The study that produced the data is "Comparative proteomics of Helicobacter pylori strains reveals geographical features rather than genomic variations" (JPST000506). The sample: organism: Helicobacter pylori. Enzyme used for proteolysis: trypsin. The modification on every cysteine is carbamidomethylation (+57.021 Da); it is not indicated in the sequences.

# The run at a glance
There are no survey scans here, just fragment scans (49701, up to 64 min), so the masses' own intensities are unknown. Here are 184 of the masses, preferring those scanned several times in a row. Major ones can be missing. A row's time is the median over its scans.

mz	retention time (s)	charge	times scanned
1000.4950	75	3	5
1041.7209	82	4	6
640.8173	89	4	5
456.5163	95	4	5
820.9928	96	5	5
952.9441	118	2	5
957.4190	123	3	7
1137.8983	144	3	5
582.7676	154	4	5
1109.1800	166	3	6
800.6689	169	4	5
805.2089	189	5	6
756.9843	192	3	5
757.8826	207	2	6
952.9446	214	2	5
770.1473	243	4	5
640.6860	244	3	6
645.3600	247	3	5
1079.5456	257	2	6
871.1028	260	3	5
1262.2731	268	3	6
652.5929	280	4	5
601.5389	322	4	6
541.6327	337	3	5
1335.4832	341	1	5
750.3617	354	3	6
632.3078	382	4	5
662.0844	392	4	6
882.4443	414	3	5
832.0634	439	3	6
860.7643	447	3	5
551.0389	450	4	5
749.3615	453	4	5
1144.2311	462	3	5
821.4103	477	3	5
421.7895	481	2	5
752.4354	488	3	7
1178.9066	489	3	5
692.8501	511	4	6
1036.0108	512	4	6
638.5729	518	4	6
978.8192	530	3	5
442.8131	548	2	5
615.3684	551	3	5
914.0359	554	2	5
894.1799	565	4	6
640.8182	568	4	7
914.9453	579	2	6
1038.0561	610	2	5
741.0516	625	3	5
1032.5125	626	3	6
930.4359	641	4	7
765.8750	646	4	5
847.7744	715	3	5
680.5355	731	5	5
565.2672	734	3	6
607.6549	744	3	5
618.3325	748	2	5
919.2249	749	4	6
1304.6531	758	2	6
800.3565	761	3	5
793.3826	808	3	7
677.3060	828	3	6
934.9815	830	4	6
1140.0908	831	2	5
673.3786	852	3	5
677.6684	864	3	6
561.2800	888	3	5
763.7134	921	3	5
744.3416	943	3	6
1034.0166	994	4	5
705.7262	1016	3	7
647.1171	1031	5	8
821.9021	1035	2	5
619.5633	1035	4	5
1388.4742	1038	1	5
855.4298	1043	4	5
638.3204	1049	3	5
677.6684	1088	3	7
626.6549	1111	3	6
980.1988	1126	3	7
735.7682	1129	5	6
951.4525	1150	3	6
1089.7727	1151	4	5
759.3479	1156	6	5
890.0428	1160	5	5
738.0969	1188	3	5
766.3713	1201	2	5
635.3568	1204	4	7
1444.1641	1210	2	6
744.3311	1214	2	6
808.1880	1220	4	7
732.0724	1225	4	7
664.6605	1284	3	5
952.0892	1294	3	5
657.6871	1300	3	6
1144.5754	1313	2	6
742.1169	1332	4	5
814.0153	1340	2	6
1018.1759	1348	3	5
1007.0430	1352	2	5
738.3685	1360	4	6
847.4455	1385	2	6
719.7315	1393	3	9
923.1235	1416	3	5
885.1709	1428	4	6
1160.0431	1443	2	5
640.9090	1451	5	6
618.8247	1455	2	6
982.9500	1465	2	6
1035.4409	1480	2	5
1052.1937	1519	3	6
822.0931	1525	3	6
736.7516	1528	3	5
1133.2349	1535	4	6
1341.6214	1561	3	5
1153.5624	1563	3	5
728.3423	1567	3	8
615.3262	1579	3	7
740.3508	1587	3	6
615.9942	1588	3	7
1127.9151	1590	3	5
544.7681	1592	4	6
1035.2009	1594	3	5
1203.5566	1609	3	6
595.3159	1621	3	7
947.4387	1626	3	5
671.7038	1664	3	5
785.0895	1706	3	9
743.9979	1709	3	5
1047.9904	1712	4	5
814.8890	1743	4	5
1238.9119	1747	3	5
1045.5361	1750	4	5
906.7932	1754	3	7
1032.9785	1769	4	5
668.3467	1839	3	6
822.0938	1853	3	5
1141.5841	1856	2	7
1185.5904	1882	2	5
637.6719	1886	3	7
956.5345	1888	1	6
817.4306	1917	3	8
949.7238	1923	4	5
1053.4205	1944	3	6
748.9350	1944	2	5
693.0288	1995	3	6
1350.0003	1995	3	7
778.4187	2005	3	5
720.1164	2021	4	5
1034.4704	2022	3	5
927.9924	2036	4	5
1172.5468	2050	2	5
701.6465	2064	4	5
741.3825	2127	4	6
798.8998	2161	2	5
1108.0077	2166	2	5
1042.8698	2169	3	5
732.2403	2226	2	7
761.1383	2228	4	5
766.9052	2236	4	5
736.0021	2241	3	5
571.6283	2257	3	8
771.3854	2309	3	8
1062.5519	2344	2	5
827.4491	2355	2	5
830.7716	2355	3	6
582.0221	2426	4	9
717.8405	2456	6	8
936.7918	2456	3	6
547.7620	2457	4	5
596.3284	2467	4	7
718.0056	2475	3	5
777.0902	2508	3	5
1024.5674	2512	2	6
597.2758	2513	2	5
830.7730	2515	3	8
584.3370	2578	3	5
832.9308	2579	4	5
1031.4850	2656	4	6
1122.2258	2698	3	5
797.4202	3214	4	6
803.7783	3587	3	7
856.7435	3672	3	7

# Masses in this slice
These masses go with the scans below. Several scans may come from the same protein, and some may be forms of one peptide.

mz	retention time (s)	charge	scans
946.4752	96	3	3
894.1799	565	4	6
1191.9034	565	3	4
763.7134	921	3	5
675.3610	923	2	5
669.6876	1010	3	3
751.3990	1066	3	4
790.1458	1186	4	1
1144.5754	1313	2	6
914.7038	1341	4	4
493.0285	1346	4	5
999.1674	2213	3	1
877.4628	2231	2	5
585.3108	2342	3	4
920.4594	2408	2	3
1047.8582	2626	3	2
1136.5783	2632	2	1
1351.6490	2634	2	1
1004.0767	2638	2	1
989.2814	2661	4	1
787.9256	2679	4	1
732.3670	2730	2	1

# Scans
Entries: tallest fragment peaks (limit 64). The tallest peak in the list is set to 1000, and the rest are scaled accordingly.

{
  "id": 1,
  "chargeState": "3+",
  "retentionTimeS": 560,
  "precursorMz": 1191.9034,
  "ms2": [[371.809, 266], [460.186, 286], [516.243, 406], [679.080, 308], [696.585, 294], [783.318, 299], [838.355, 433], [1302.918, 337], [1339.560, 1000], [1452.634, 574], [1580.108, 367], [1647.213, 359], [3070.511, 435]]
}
Fragment annotation: [(516.243, "b5-NH3"), (838.355, "y7"), (1339.560, "y11"), (1452.634, "y12")]
Proposed sequence: QSGLFIQSEVDEHPALAWLLNCQVSMGEMQR
Conf.: 60%
Runners-up: anything else (40%)
From: a variant or close relative of Tryptophan--tRNA ligase (trpS, A0ABD7CDE8), if the peptide is right

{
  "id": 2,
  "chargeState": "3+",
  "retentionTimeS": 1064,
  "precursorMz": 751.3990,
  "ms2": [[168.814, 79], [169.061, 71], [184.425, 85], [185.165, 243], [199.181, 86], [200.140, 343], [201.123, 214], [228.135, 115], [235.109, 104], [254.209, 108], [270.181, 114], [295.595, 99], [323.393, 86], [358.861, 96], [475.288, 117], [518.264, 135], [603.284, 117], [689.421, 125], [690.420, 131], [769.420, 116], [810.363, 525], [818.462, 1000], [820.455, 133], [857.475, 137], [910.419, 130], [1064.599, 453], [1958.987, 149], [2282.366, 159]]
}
Fragment annotation: [(200.140, "a2"), (228.135, "b2"), (475.288, "y5"), (689.421, "y7"), (818.462, "y8"), (1064.599, "y10")]
Proposed sequence: NILELYQNAEFVEITSAGLK
Conf.: 90%
From: Inosine-5'-monophosphate dehydrogenase (guaB, P56088)

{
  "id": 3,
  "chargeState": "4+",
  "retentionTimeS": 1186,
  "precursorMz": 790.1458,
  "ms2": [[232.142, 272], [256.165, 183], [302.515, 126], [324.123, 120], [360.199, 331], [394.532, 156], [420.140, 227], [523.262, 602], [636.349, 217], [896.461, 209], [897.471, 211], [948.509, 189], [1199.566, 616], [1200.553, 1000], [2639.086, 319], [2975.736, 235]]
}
Fragment annotation: [(232.142, "y2"), (256.165, "b3"), (360.199, "y3"), (523.262, "y4"), (636.349, "y5"), (1199.566, "y10")]
Proposed sequence: ALALGASSVMIGSLLAGTEESPGDFM[Oxidation]IYQGR
Conf.: 60%
Runners-up: anything else (40%)
From: Inosine-5'-monophosphate dehydrogenase (guaB, P56088), if the peptide is right

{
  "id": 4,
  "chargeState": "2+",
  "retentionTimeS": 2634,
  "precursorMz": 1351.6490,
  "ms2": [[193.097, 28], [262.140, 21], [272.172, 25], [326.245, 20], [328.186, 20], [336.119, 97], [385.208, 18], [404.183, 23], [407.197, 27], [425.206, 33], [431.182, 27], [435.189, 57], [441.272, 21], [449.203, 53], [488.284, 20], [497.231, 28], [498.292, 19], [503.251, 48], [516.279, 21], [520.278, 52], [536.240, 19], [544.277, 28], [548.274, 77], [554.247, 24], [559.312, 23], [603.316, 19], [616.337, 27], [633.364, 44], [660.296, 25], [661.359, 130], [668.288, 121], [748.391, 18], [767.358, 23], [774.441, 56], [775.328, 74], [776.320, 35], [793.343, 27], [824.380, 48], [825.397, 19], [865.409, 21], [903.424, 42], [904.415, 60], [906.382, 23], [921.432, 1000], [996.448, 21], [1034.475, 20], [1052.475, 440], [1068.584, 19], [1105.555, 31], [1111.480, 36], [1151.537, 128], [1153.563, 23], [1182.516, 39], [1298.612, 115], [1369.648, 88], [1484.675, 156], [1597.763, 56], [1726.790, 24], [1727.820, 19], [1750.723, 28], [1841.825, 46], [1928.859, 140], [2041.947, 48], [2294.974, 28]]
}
Fragment annotation: [(193.097, "a2"), (262.140, "y2"), (326.245, "internal-VLL"), (328.186, "internal-DVL"), (336.119, "b3"), (407.197, "y3-H2O"), (425.206, "y3"), (435.189, "b4"), (441.272, "internal-DVLL"), (520.278, "a5"), (536.240, "y4-H2O"), (548.274, "b5"), (554.247, "y4"), (633.364, "a6"), (660.296, "internal-PGVNEY"), (661.359, "b6"), (668.288, "y5"), (767.358, "y6"), (774.441, "b7"), (824.380, "y7"), (903.424, "y8-H2O"), (904.415, "y8-NH3"), (921.432, "y8"), (1034.475, "y9-H2O"), (1052.475, "y9"), (1105.555, "b10"), (1151.537, "y10"), (1298.612, "y11"), (1369.648, "y12"), (1484.675, "y13"), (1597.763, "y14"), (1726.790, "y15"), (1841.825, "y16"), (1928.859, "y17"), (2041.947, "y18")]
Proposed sequence: GYDVLLLSDEIDAFVMPGVNEYDK
Conf.: 99%
From: Chaperone protein HtpG (htpG, P56116)

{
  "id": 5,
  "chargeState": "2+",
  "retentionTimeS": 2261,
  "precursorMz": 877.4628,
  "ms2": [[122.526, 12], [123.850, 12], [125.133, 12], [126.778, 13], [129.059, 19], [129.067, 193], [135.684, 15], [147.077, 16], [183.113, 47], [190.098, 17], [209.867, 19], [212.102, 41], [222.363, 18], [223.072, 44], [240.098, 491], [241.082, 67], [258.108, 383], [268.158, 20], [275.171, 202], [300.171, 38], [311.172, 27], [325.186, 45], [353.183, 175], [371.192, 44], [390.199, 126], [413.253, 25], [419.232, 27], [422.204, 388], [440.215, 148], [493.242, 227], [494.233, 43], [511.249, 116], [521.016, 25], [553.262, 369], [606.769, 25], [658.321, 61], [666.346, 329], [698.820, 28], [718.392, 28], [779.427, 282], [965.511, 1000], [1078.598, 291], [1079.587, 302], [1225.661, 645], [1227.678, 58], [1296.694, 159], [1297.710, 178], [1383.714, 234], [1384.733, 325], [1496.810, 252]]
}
Fragment annotation: [(129.067, "internal-GA"), (240.098, "b2-H2O"), (241.082, "b2-NH3"), (258.108, "b2"), (275.171, "y3"), (300.171, "internal-IW"), (353.183, "b3-H2O"), (371.192, "b3"), (390.199, "y4"), (413.253, "internal-IWL"), (419.232, "internal-LSAF"), (440.215, "b4-H2O"), (511.249, "b5-H2O"), (553.262, "y5"), (658.321, "b6-H2O"), (666.346, "y6"), (779.427, "y7"), (965.511, "y8"), (1078.598, "y9"), (1225.661, "y10"), (1296.694, "y11"), (1383.714, "y12"), (1496.810, "y13")]
Proposed sequence: EQLSAFIWLLYDGAK
Conf.: 99%
From: Chaperone protein HtpG (htpG, P56116)

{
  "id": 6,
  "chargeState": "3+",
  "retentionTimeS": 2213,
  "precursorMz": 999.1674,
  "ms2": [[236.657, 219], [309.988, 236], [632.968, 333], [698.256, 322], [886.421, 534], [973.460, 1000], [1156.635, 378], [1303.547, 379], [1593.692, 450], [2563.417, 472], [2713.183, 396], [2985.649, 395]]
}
Fragment annotation: [(886.421, "y7"), (973.460, "y8"), (1156.635, "b10")]
Proposed sequence: REGVFNLLNIYM[Oxidation]LLSNESPENIEER
Conf.: 60%
Runners-up: anything else (40%)
From: Tryptophan--tRNA ligase (trpS, A0ABD7CDE8), if the peptide is right

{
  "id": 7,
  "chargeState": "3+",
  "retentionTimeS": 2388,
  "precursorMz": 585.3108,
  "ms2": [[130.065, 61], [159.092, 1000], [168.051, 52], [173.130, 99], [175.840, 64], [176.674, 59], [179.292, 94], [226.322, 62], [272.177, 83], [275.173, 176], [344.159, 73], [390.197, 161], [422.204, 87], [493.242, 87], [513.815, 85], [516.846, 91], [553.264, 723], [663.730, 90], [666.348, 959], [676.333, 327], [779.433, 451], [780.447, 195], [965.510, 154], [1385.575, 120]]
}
Same neutral mass as scan 5, in a different charge state, but 2 min later. Shared peaks include scan 5's y3, y4, y5, y6, y7 and y8.
Fragment annotation: [(159.092, "imm W"), (275.173, "y3"), (390.197, "y4"), (553.264, "y5"), (666.348, "y6"), (676.333, "b6"), (779.433, "y7"), (965.510, "y8")]
Proposed sequence: EQLSAFIWLLYDGAK
Conf.: 99%
From: Chaperone protein HtpG (htpG, P56116)

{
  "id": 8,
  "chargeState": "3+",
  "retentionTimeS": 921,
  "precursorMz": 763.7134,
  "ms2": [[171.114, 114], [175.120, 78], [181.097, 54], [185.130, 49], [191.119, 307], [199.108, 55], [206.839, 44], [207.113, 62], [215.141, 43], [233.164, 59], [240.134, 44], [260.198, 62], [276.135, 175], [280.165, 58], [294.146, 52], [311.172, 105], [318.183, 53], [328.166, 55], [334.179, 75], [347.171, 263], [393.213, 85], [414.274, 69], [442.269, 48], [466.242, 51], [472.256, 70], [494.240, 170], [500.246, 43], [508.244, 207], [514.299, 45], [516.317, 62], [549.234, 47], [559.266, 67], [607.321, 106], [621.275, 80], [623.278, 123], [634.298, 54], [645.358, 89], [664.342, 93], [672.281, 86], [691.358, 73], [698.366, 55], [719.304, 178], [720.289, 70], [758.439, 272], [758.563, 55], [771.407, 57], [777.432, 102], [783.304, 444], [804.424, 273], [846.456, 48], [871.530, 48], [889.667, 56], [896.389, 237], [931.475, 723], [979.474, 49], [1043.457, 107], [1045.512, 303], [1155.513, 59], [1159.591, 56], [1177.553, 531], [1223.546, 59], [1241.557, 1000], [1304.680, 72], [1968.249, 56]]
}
Fragment annotation: [(171.114, "internal-LG"), (181.097, "internal-PT-H2O"), (185.130, "internal-AL"), (191.119, "a2"), (199.108, "internal-PT"), (276.135, "internal-FQ"), (294.146, "y2"), (318.183, "internal-FLG"), (347.171, "b3"), (393.213, "y3"), (466.242, "a4"), (494.240, "b4"), (508.244, "y4"), (607.321, "b5"), (621.275, "y10^2"), (623.278, "y5"), (664.342, "b6"), (719.304, "y6-CH4SO"), (777.432, "b7"), (783.304, "y6"), (846.456, "b8-H2O"), (896.389, "y7"), (1043.457, "y8"), (1177.553, "y10-CH4SO"), (1223.546, "y10-H2O"), (1241.557, "y10")]
Proposed sequence: AFQFLGLSALPTFICN[Deamidated]DVM[Oxidation]K
Conf.: 99%
From: a variant or close relative of NAD(P)H-dependent oxidoreductase (F7218_07480, A0A5M8VN75)

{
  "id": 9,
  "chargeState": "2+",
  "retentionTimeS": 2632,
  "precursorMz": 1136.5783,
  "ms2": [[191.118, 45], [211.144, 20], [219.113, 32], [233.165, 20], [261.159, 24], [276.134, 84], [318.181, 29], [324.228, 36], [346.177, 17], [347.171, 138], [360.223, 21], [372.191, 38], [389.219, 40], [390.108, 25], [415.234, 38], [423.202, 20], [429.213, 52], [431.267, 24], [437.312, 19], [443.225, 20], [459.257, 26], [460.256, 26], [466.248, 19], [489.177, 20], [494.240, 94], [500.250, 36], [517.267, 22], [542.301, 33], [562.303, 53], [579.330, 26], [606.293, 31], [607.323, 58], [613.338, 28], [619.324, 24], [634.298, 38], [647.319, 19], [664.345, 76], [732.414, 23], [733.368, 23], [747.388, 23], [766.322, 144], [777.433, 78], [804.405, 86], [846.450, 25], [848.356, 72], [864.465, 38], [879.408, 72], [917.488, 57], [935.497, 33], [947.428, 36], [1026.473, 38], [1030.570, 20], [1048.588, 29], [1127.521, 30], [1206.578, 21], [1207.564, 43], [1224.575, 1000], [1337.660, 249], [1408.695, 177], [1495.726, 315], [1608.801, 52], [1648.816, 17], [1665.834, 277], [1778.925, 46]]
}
Against scan 8, the neutral mass is about 16.98 Da lighter. Recurring here: scan 8's b3, b4, b5, b6 and b7. Shifted by that mass: that scan's y5 to 606.293, y6 to 766.322, y7 to 879.408, y8 to 1026.473, y10 to 1224.575.
Fragment annotation: [(191.118, "a2"), (211.144, "internal-LP"), (219.113, "b2"), (233.165, "internal-FL-CO"), (261.159, "internal-FL"), (276.134, "internal-FQ"), (318.181, "internal-FLG"), (346.177, "internal-PTF"), (347.171, "b3"), (389.219, "internal-QFL"), (390.108, "internal-CND"), (423.202, "internal-FQF"), (431.267, "internal-FLGL"), (459.257, "internal-LPTF"), (466.248, "a4"), (489.177, "internal-CNDV"), (494.240, "b4"), (579.330, "a5"), (606.293, "y5"), (607.323, "b5"), (647.319, "b6-NH3"), (664.345, "b6"), (766.322, "y6"), (777.433, "b7"), (846.450, "b8-H2O"), (864.465, "b8"), (879.408, "y7"), (917.488, "b9-H2O"), (935.497, "b9"), (1026.473, "y8"), (1030.570, "b10-H2O"), (1048.588, "b10"), (1127.521, "y9"), (1224.575, "y10"), (1337.660, "y11"), (1408.695, "y12"), (1495.726, "y13"), (1608.801, "y14"), (1648.816, "y15-NH3"), (1665.834, "y15"), (1778.925, "y16")]
Proposed sequence: AFQFLGLSALPTFICNDVMK
Conf.: 99%
From: a variant or close relative of NAD(P)H-dependent oxidoreductase (F7218_07480, A0A5M8VN75)

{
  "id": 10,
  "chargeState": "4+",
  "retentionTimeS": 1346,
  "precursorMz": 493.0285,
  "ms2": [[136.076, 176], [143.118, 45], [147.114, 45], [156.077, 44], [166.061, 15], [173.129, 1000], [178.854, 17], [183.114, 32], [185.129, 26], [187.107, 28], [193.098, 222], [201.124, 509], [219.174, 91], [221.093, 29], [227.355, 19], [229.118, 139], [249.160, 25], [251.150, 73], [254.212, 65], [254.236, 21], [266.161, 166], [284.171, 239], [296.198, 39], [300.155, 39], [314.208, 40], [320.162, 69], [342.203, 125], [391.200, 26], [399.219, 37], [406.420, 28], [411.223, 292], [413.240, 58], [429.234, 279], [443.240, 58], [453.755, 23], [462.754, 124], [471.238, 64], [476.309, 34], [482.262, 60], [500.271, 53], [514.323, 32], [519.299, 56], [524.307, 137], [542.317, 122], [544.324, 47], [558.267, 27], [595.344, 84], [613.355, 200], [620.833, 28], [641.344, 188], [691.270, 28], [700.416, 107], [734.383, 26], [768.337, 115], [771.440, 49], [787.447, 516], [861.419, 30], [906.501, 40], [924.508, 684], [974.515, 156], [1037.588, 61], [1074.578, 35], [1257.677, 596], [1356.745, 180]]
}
Fragment annotation: [(136.076, "imm Y"), (147.114, "y1"), (173.129, "a2"), (183.114, "b2-H2O"), (185.129, "internal-LA"), (193.098, "internal-GY-CO"), (201.124, "b2"), (221.093, "internal-GY"), (229.118, "internal-LD"), (251.150, "internal-IH"), (266.161, "y2-H2O"), (284.171, "y2"), (296.198, "b3-H2O"), (300.155, "internal-DLA"), (314.208, "b3"), (320.162, "internal-VGY"), (342.203, "internal-LLD"), (391.200, "internal-AVGY"), (411.223, "b4-H2O"), (413.240, "internal-LDLA"), (429.234, "b4"), (453.755, "y8-H2O^2"), (462.754, "y8^2"), (471.238, "internal-GYIH"), (514.323, "a5"), (519.299, "y9^2"), (524.307, "b5-H2O"), (542.317, "b5"), (544.324, "y4"), (595.344, "b6-H2O"), (613.355, "b6"), (620.833, "y11-NH3^2"), (700.416, "y6"), (787.447, "y7"), (906.501, "y8-H2O"), (924.508, "y8"), (1037.588, "y9"), (1257.677, "y11"), (1356.745, "y12")]
Proposed sequence: SLLDLAVGYIHSGVFLHK
Conf.: 99%
From: DNA primase (dnaG, A0A377RMZ2)

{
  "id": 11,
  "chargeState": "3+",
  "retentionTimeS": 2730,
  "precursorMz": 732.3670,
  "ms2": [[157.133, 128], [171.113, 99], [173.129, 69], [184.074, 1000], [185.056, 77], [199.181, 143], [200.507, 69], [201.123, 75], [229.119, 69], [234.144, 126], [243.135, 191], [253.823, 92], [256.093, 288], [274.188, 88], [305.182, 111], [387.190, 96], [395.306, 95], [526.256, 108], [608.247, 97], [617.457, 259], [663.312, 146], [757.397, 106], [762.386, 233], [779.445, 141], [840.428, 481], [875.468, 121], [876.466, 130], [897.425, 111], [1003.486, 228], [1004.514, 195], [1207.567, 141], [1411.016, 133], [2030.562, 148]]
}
Fragment annotation: [(185.056, "b2-H2O"), (234.144, "y2"), (256.093, "b3-H2O"), (305.182, "y3"), (387.190, "b4"), (840.428, "y8"), (1003.486, "y9"), (1207.567, "y11")]
Proposed sequence: DSALIGQFGVGFYSAFMVASK
Conf.: 90%
From: Chaperone protein HtpG (htpG, P56116)

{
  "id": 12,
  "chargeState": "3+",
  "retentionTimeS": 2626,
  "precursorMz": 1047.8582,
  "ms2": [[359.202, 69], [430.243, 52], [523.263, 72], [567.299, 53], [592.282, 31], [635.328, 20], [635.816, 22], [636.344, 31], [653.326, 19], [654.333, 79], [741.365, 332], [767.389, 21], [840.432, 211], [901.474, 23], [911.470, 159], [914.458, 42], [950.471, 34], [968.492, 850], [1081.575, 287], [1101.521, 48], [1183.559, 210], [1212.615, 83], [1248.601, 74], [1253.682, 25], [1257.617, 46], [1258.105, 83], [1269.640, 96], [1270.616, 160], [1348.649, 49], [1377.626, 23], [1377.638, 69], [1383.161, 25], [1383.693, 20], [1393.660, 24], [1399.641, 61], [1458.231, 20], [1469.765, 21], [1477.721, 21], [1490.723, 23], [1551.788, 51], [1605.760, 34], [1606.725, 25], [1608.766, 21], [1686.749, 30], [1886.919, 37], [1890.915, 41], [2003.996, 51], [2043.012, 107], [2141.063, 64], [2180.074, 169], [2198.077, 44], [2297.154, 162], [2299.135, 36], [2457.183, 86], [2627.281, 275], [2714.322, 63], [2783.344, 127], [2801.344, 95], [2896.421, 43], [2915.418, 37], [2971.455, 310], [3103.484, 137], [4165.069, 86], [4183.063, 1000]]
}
Fragment annotation: [(523.263, "y4"), (592.282, "y10^2"), (636.344, "y5"), (767.389, "y6"), (901.474, "b10"), (914.458, "y7"), (1183.559, "y10"), (1253.682, "b14-H2O"), (1270.616, "y24-H2O^2"), (1399.641, "y12"), (1686.749, "y15")]
Proposed sequence: ALALGASSVMIGSLLAGTEESPGDFMIYQGR
Conf.: 90%
From: Inosine-5'-monophosphate dehydrogenase (guaB, P56088)

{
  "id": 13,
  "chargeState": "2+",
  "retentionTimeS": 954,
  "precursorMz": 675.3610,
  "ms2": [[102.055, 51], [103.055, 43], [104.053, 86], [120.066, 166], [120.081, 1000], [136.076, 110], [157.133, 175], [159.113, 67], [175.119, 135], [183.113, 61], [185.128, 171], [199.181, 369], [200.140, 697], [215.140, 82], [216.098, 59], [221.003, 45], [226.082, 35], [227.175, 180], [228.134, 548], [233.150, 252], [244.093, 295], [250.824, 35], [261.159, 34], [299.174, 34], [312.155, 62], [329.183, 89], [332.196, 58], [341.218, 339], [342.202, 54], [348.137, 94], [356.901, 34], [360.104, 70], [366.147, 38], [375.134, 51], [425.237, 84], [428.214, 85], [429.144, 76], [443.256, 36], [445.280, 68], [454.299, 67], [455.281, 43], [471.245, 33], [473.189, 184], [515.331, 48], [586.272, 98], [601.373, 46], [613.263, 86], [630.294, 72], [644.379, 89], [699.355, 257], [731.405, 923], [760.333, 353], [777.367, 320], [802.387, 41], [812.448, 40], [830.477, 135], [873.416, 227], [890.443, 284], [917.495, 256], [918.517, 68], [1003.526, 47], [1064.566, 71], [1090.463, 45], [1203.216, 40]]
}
Fragment annotation: [(102.055, "y1-H2O"), (104.053, "imm M"), (120.066, "y1"), (120.081, "imm F"), (157.133, "a2"), (185.128, "b2"), (215.140, "y2-H2O"), (233.150, "y2"), (299.174, "b3"), (329.183, "y3-H2O"), (332.196, "internal-AFL"), (341.218, "internal-LLN"), (375.134, "internal-NEM"), (428.214, "b4"), (443.256, "y4-NH3"), (445.280, "internal-AFLL"), (454.299, "internal-LLNL"), (613.263, "b6-NH3"), (630.294, "b6"), (760.333, "b7-NH3"), (777.367, "b7"), (873.416, "b8-NH3"), (890.443, "b8"), (1003.526, "b9")]
Proposed sequence: IANEMAFLLNLT
Conf.: 99%
From: Lipid-A-disaccharide synthase (lpxB, A0AAD1G459)

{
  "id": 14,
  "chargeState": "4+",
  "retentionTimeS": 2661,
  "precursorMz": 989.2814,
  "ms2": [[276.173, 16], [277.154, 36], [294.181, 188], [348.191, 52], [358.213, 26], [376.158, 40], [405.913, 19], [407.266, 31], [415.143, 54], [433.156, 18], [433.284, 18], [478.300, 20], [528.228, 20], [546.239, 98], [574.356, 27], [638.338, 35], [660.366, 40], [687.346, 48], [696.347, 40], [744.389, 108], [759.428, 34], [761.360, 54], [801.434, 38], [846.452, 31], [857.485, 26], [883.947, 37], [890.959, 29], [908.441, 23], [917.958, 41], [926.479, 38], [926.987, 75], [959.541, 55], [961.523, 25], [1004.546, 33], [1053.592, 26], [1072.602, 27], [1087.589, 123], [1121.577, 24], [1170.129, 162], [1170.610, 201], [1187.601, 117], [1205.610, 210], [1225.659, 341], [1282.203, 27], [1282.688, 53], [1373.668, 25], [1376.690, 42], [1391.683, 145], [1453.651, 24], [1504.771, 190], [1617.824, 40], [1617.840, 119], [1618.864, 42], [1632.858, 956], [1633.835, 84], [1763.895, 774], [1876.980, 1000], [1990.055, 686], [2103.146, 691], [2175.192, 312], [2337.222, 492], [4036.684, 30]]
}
Fragment annotation: [(277.154, "y2-NH3"), (294.181, "y2"), (348.191, "internal-IFS"), (358.213, "internal-PIF"), (407.266, "y3"), (415.143, "b4-H2O"), (433.156, "b4"), (528.228, "b5-H2O"), (546.239, "b5"), (687.346, "b12-H2O^2"), (696.347, "b12^2"), (761.360, "b7"), (890.959, "b15^2"), (917.958, "b16-NH3^2"), (926.479, "b16^2"), (926.987, "b16^2 M+1"), (1087.589, "y19^2"), (1187.601, "b11-H2O"), (1205.610, "b11"), (1225.659, "y21^2"), (1282.203, "y22^2"), (1373.668, "b12-H2O"), (1391.683, "b12"), (1504.771, "b13"), (1617.840, "b14"), (1632.858, "y14"), (1763.895, "y15"), (1876.980, "y16"), (1990.055, "y17"), (2103.146, "y18"), (2337.222, "y20")]
Proposed sequence: ESTDISKPIFSWILYALLLMGFFISARSVCTLFK
Conf.: 90%
From: DUF1523 domain-containing protein (C2842_00165, A0AAN1JZJ0)

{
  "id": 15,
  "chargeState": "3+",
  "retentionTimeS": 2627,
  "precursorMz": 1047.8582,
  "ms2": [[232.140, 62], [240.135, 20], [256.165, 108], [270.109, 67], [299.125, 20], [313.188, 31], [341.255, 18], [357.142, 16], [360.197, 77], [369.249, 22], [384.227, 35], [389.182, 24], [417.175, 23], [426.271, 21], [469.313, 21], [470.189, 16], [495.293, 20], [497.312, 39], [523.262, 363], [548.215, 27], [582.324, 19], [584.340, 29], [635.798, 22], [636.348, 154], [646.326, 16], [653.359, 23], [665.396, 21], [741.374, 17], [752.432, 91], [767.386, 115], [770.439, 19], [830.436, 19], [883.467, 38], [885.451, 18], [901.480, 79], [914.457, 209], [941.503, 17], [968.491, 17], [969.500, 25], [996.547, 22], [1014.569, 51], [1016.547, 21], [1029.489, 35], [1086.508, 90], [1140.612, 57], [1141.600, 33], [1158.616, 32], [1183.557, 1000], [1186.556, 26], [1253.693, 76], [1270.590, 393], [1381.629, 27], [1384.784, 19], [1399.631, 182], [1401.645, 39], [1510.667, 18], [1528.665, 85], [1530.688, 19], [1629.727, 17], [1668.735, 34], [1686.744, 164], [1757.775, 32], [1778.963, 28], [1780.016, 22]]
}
Same precursor as scan 12 and at about the same time. Recurring here: that scan's b10, y4, y5, y6, y7, y10, y12 and y15.
Fragment annotation: [(232.140, "y2"), (256.165, "b3"), (270.109, "internal-PGD"), (313.188, "internal-ALGA"), (341.255, "a4"), (357.142, "internal-SPGD"), (360.197, "y3"), (369.249, "b4"), (417.175, "internal-PGDF"), (426.271, "b5"), (469.313, "a6"), (497.312, "b6"), (523.262, "y4"), (548.215, "internal-PGDFM"), (584.340, "b7"), (635.798, "y11^2"), (636.348, "y5"), (653.359, "b8-H2O"), (752.432, "b9-H2O"), (767.386, "y6"), (770.439, "b9"), (883.467, "b10-H2O"), (901.480, "b10"), (914.457, "y7"), (996.547, "b11-H2O"), (1014.569, "b11"), (1029.489, "y8"), (1086.508, "y9"), (1140.612, "b13-H2O"), (1158.616, "b13"), (1183.557, "y10"), (1186.556, "y22^2"), (1253.693, "b14-H2O"), (1270.590, "y11"), (1381.629, "y12-H2O"), (1384.784, "b15"), (1399.631, "y12"), (1510.667, "y13-H2O"), (1528.665, "y13"), (1629.727, "y14"), (1668.735, "y15-H2O"), (1686.744, "y15"), (1757.775, "y16")]
Proposed sequence: ALALGASSVMIGSLLAGTEESPGDFMIYQGR
Conf.: 99%
From: Inosine-5'-monophosphate dehydrogenase (guaB, P56088)

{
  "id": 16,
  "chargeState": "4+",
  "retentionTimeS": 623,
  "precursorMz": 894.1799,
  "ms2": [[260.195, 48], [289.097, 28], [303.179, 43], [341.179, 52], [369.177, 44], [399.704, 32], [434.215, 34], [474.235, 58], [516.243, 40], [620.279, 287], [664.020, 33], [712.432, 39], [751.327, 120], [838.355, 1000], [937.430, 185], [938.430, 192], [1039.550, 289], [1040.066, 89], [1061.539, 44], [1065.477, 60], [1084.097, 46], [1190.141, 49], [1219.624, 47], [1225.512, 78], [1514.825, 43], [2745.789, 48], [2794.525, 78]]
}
Fragment annotation: [(289.097, "internal-CQ"), (303.179, "y2"), (369.177, "b4-NH3"), (434.215, "y3"), (516.243, "b5-NH3"), (620.279, "y5"), (751.327, "y6"), (838.355, "y7"), (937.430, "y8"), (938.430, "y8 M+1"), (1061.539, "b19^2"), (1065.477, "y9"), (1225.512, "y10")]
Proposed sequence: QSGLFIQSEVDEHPALAWLLNCQVSMGEMQR
Conf.: 75%
Runners-up: QSGLFIQSEVNEHPALAWLLDCQVSMGEMQR (15%)
More than one peptide fits the precursor and some of the fragments.
From: a variant or close relative of Tryptophan--tRNA ligase (trpS, A0ABD7CDE8), if the peptide is right

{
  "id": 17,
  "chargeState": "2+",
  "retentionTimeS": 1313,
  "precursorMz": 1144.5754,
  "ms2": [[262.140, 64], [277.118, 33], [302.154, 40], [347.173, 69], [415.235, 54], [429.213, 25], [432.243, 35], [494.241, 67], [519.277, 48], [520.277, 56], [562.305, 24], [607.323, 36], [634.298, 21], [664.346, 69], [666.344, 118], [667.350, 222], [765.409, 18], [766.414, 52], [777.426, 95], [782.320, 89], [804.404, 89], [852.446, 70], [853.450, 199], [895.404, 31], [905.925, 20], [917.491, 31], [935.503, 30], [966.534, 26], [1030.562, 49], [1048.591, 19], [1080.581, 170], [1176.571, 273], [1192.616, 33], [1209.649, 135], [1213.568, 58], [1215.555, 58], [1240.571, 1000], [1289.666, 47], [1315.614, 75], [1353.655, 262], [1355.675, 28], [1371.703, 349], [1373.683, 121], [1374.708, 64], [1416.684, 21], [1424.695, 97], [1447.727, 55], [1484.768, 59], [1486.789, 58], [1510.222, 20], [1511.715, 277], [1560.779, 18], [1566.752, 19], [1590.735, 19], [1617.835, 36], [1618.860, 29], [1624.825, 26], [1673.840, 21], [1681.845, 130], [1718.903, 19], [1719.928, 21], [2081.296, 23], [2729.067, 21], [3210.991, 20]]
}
Against scan 8, the neutral mass is about 0.98 Da lighter. The peaks in common include scan 8's b3, b4, b5, b6 and b7. Shifted by that mass: that scan's y6 to 782.320, y7 to 895.404, y10 to 1240.571.
Fragment annotation: [(277.118, "y2-NH3"), (347.173, "b3"), (494.241, "b4"), (607.323, "b5"), (664.346, "b6"), (777.426, "b7"), (782.320, "y6"), (804.404, "y14-NH3^2"), (895.404, "y7"), (917.491, "b9-H2O"), (935.503, "b9"), (1030.562, "b10-H2O"), (1048.591, "b10"), (1176.571, "y10-CH4SO"), (1240.571, "y10"), (1289.666, "y11-CH4SO"), (1353.655, "y11"), (1424.695, "y12"), (1447.727, "y13-CH4SO"), (1511.715, "y13"), (1617.835, "y15-CH4SO"), (1624.825, "y14"), (1681.845, "y15")]
Proposed sequence: AFQFLGLSALPTFICNDVM[Oxidation]K
Conf.: 99%
From: a variant or close relative of NAD(P)H-dependent oxidoreductase (F7218_07480, A0A5M8VN75)

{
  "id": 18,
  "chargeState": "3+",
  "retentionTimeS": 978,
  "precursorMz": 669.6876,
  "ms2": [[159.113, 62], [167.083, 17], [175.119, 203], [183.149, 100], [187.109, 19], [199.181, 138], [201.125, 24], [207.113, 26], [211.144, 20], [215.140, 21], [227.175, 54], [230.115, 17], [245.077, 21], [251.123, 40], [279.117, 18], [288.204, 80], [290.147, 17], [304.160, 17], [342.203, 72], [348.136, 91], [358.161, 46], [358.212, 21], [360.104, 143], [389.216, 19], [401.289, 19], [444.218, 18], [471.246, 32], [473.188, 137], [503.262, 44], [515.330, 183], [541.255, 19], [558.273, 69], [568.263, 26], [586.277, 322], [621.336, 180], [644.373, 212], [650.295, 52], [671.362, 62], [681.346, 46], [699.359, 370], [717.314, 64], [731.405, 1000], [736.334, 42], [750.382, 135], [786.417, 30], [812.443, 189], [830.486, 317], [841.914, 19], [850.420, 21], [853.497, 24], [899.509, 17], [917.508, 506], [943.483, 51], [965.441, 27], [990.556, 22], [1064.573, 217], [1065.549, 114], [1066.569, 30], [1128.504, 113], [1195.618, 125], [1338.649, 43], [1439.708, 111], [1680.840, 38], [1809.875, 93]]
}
Fragment annotation: [(159.113, "internal-SV-CO"), (175.119, "y1"), (187.109, "internal-SV"), (199.181, "a2"), (227.175, "b2"), (245.077, "internal-DE"), (251.123, "internal-MF-CO"), (279.117, "internal-MF"), (288.204, "y2"), (342.203, "b3"), (358.161, "internal-LDE"), (360.104, "internal-DED"), (401.289, "y3"), (471.246, "b4"), (473.188, "internal-LDED"), (515.330, "y4"), (568.263, "b5-H2O"), (586.277, "b5"), (644.373, "y5"), (671.362, "a6"), (681.346, "b6-H2O"), (699.359, "b6"), (731.405, "y6"), (812.443, "b7"), (917.508, "y8"), (943.483, "b8"), (1064.573, "y9"), (1195.618, "y10")]
Proposed sequence: ILDEDLIMFSVSENLIR
Conf.: 99%
From: Competence protein (AA973_05590, A0A024C9F8)
Likely interfering peptide: IRDNIVAAHFGEDLEEIEGFLER, 4+, precursor 668.84. Ions: y2 304.160, y5 621.336, y6 750.382, b8 853.497, b9 990.556, b15 1680.840, b16 1809.875

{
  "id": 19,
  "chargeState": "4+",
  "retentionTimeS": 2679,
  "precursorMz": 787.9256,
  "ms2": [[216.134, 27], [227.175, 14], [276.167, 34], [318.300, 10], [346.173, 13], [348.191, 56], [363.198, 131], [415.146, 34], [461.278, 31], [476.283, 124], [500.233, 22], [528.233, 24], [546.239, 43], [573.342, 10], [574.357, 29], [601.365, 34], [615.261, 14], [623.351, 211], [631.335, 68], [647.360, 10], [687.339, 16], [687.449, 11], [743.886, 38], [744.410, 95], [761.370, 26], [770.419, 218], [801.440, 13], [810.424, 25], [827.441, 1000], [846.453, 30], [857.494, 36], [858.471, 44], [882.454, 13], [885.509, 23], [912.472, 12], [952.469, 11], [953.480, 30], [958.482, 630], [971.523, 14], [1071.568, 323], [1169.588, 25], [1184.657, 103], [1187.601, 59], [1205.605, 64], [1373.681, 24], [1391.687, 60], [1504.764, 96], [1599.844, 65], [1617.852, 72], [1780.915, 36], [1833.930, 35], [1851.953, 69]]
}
Fragment annotation: [(216.134, "internal-SK"), (227.175, "internal-IL"), (348.191, "internal-IFS"), (415.146, "b4-H2O"), (461.278, "internal-ILYA"), (528.233, "b5-H2O"), (546.239, "b5"), (615.261, "b6-H2O"), (687.339, "b12-H2O^2"), (743.886, "b13-H2O^2"), (744.410, "internal-PIFSWI"), (761.370, "b7"), (882.454, "b15-NH3^2"), (958.482, "y8"), (1071.568, "y9"), (1184.657, "y10"), (1187.601, "b11-H2O"), (1205.605, "b11"), (1373.681, "b12-H2O"), (1391.687, "b12"), (1504.764, "b13"), (1599.844, "b14-H2O"), (1617.852, "b14"), (1780.915, "b15"), (1833.930, "b16-H2O"), (1851.953, "b16")]
Proposed sequence: ESTDISKPIFSWILYALLLM[Oxidation]GFFISAR[Methyl]
Conf.: 35%
Runners-up: anything else (65%)
From: DUF1523 domain-containing protein (C2842_00165, A0AAN1JZJ0), if the peptide is right

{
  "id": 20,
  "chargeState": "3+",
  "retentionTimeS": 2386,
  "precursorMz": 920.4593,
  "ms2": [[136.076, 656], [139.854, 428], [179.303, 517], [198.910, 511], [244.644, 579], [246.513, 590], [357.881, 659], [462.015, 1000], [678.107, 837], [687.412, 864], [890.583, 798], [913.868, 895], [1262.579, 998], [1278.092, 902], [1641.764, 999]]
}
Fragment annotation: nothing assigned
Proposed sequence: no confident match

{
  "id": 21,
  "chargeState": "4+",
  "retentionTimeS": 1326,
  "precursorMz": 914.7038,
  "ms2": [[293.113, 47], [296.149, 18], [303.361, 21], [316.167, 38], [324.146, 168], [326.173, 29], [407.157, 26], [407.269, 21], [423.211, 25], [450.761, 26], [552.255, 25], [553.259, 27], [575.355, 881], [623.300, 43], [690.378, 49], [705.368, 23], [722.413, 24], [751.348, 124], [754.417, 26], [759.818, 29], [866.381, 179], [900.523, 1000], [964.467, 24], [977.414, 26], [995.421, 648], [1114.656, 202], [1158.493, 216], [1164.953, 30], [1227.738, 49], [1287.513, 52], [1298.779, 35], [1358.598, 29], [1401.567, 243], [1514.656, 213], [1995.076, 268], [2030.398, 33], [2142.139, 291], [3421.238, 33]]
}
Fragment annotation: [(293.113, "internal-EY"), (296.149, "a2"), (316.167, "internal-PAF"), (324.146, "b2"), (326.173, "internal-PID"), (407.157, "internal-YEN"), (407.269, "y3"), (423.211, "b3"), (450.761, "y8^2"), (552.255, "b4"), (575.355, "y5"), (623.300, "b5"), (690.378, "y6"), (751.348, "b6"), (866.381, "b7"), (900.523, "y8"), (977.414, "b8-H2O"), (995.421, "b8"), (1114.656, "y10"), (1158.493, "b9"), (1227.738, "y11"), (1287.513, "b10"), (1298.779, "y12"), (1401.567, "b11"), (1514.656, "b12"), (1995.076, "y18"), (2142.139, "y19")]
Proposed sequence: HWVEAQDEYENLFCVVNSHAITLPIDPAFLK
Conf.: 99%
From: a variant or close relative of Tryptophan--tRNA ligase (trpS, A0ABD7CDE8)

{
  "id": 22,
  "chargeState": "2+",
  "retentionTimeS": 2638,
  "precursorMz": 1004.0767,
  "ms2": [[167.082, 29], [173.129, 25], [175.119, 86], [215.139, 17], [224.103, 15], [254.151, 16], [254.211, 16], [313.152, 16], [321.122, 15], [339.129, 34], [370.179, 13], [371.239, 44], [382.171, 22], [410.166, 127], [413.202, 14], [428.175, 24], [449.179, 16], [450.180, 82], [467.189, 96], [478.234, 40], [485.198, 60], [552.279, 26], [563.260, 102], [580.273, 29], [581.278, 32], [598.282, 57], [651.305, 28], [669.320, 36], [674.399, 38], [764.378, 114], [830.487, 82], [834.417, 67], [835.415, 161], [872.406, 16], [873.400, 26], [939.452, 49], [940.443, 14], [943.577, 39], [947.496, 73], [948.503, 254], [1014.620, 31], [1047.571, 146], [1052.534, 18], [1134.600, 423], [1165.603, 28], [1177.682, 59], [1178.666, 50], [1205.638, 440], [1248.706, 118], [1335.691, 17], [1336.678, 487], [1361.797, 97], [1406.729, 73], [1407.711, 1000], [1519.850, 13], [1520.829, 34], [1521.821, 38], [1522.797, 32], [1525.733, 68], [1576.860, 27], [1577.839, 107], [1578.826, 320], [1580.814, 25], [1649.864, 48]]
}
Fragment annotation: [(175.119, "y1"), (371.239, "y3"), (674.399, "y6"), (830.487, "b9"), (943.577, "y9"), (1014.620, "y10"), (1177.682, "b12"), (1248.706, "y12"), (1361.797, "y13"), (1519.850, "y15"), (1576.860, "y16")]
Proposed sequence: GFILGSALAYALGVGFVPVR
Conf.: 90%
From: Adenine phosphoribosyltransferase (apt, O25296)

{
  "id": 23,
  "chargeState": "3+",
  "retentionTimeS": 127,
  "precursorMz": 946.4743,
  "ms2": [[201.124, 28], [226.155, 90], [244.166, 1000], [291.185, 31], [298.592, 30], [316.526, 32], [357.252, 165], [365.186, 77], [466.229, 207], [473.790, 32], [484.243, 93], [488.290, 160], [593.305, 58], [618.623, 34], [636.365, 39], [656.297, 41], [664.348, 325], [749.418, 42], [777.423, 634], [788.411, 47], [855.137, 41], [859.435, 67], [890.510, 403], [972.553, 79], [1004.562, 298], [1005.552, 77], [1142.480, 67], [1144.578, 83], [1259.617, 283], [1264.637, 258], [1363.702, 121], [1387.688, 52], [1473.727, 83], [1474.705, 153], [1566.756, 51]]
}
Fragment annotation: [(226.155, "y2-H2O"), (244.166, "y2"), (357.252, "y3"), (365.186, "b4"), (488.290, "y4"), (593.305, "b6"), (664.348, "b7"), (777.423, "b8"), (788.411, "y6"), (859.435, "y7"), (890.510, "b9"), (972.553, "y8"), (1004.562, "b11"), (1144.578, "y10"), (1259.617, "y11"), (1264.637, "b13"), (1363.702, "b14"), (1387.688, "y12"), (1474.705, "y13")]
Proposed sequence: GGHIDLAILGGMEVSQN[Deamidated]GDLANWMIPK
Conf.: 95%
From: Succinyl-CoA:3-ketoacid coenzyme A transferase subunit B (scoB, P56007)

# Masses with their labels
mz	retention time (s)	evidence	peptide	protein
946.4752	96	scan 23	GGHIDLAILGGMEVSQN[Deamidated]GDLANWMIPK	scoB
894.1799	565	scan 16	QSGLFIQSEVDEHPALAWLLNCQVSMGEMQR (uncertain)	a variant or close relative of trpS, if the peptide is right
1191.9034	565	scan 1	QSGLFIQSEVDEHPALAWLLNCQVSMGEMQR (uncertain)	a variant or close relative of trpS, if the peptide is right
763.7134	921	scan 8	AFQFLGLSALPTFICN[Deamidated]DVM[Oxidation]K	a variant or close relative of NAD(P)H-dependent oxidoreductase (A0A5M8VN75)
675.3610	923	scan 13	IANEMAFLLNLT	lpxB
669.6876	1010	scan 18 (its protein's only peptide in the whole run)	ILDEDLIMFSVSENLIR	Competence protein (A0A024C9F8) (rests on one peptide)
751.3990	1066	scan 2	NILELYQNAEFVEITSAGLK	guaB
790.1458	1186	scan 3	ALALGASSVMIGSLLAGTEESPGDFM[Oxidation]IYQGR (uncertain)	guaB, if the peptide is right
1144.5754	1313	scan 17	AFQFLGLSALPTFICNDVM[Oxidation]K	a variant or close relative of NAD(P)H-dependent oxidoreductase (A0A5M8VN75)
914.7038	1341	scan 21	HWVEAQDEYENLFCVVNSHAITLPIDPAFLK	a variant or close relative of trpS
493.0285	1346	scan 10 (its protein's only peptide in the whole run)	SLLDLAVGYIHSGVFLHK	dnaG (rests on one peptide)
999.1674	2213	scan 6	REGVFNLLNIYM[Oxidation]LLSNESPENIEER (uncertain)	trpS, if the peptide is right
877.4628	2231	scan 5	EQLSAFIWLLYDGAK	htpG
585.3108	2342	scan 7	EQLSAFIWLLYDGAK	htpG
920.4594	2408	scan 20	unlabelled	-
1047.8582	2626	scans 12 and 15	ALALGASSVMIGSLLAGTEESPGDFMIYQGR	guaB
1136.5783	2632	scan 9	AFQFLGLSALPTFICNDVMK	a variant or close relative of NAD(P)H-dependent oxidoreductase (A0A5M8VN75)
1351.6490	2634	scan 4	GYDVLLLSDEIDAFVMPGVNEYDK	htpG
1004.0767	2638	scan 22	GFILGSALAYALGVGFVPVR	apt
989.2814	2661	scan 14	ESTDISKPIFSWILYALLLMGFFISARSVCTLFK	DUF1523 domain-containing protein (A0AAN1JZJ0)
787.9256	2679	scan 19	ESTDISKPIFSWILYALLLM[Oxidation]GFFISAR[Methyl] (only a guess)	DUF1523 domain-containing protein (A0AAN1JZJ0), if the peptide is right
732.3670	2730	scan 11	DSALIGQFGVGFYSAFMVASK	htpG

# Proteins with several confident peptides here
- Scans 2, 12 and 15: 2 peptides of Inosine-5'-monophosphate dehydrogenase (guaB, P56088). These scans cover residues 345-375 and 444-463 of its 481 residues. Scan 3 may belong here too.
- Scans 4, 5, 7 and 11: 3 peptides of Chaperone protein HtpG (htpG, P56116). These scans cover residues 115-135, 455-478 and 582-596 of its 621 residues.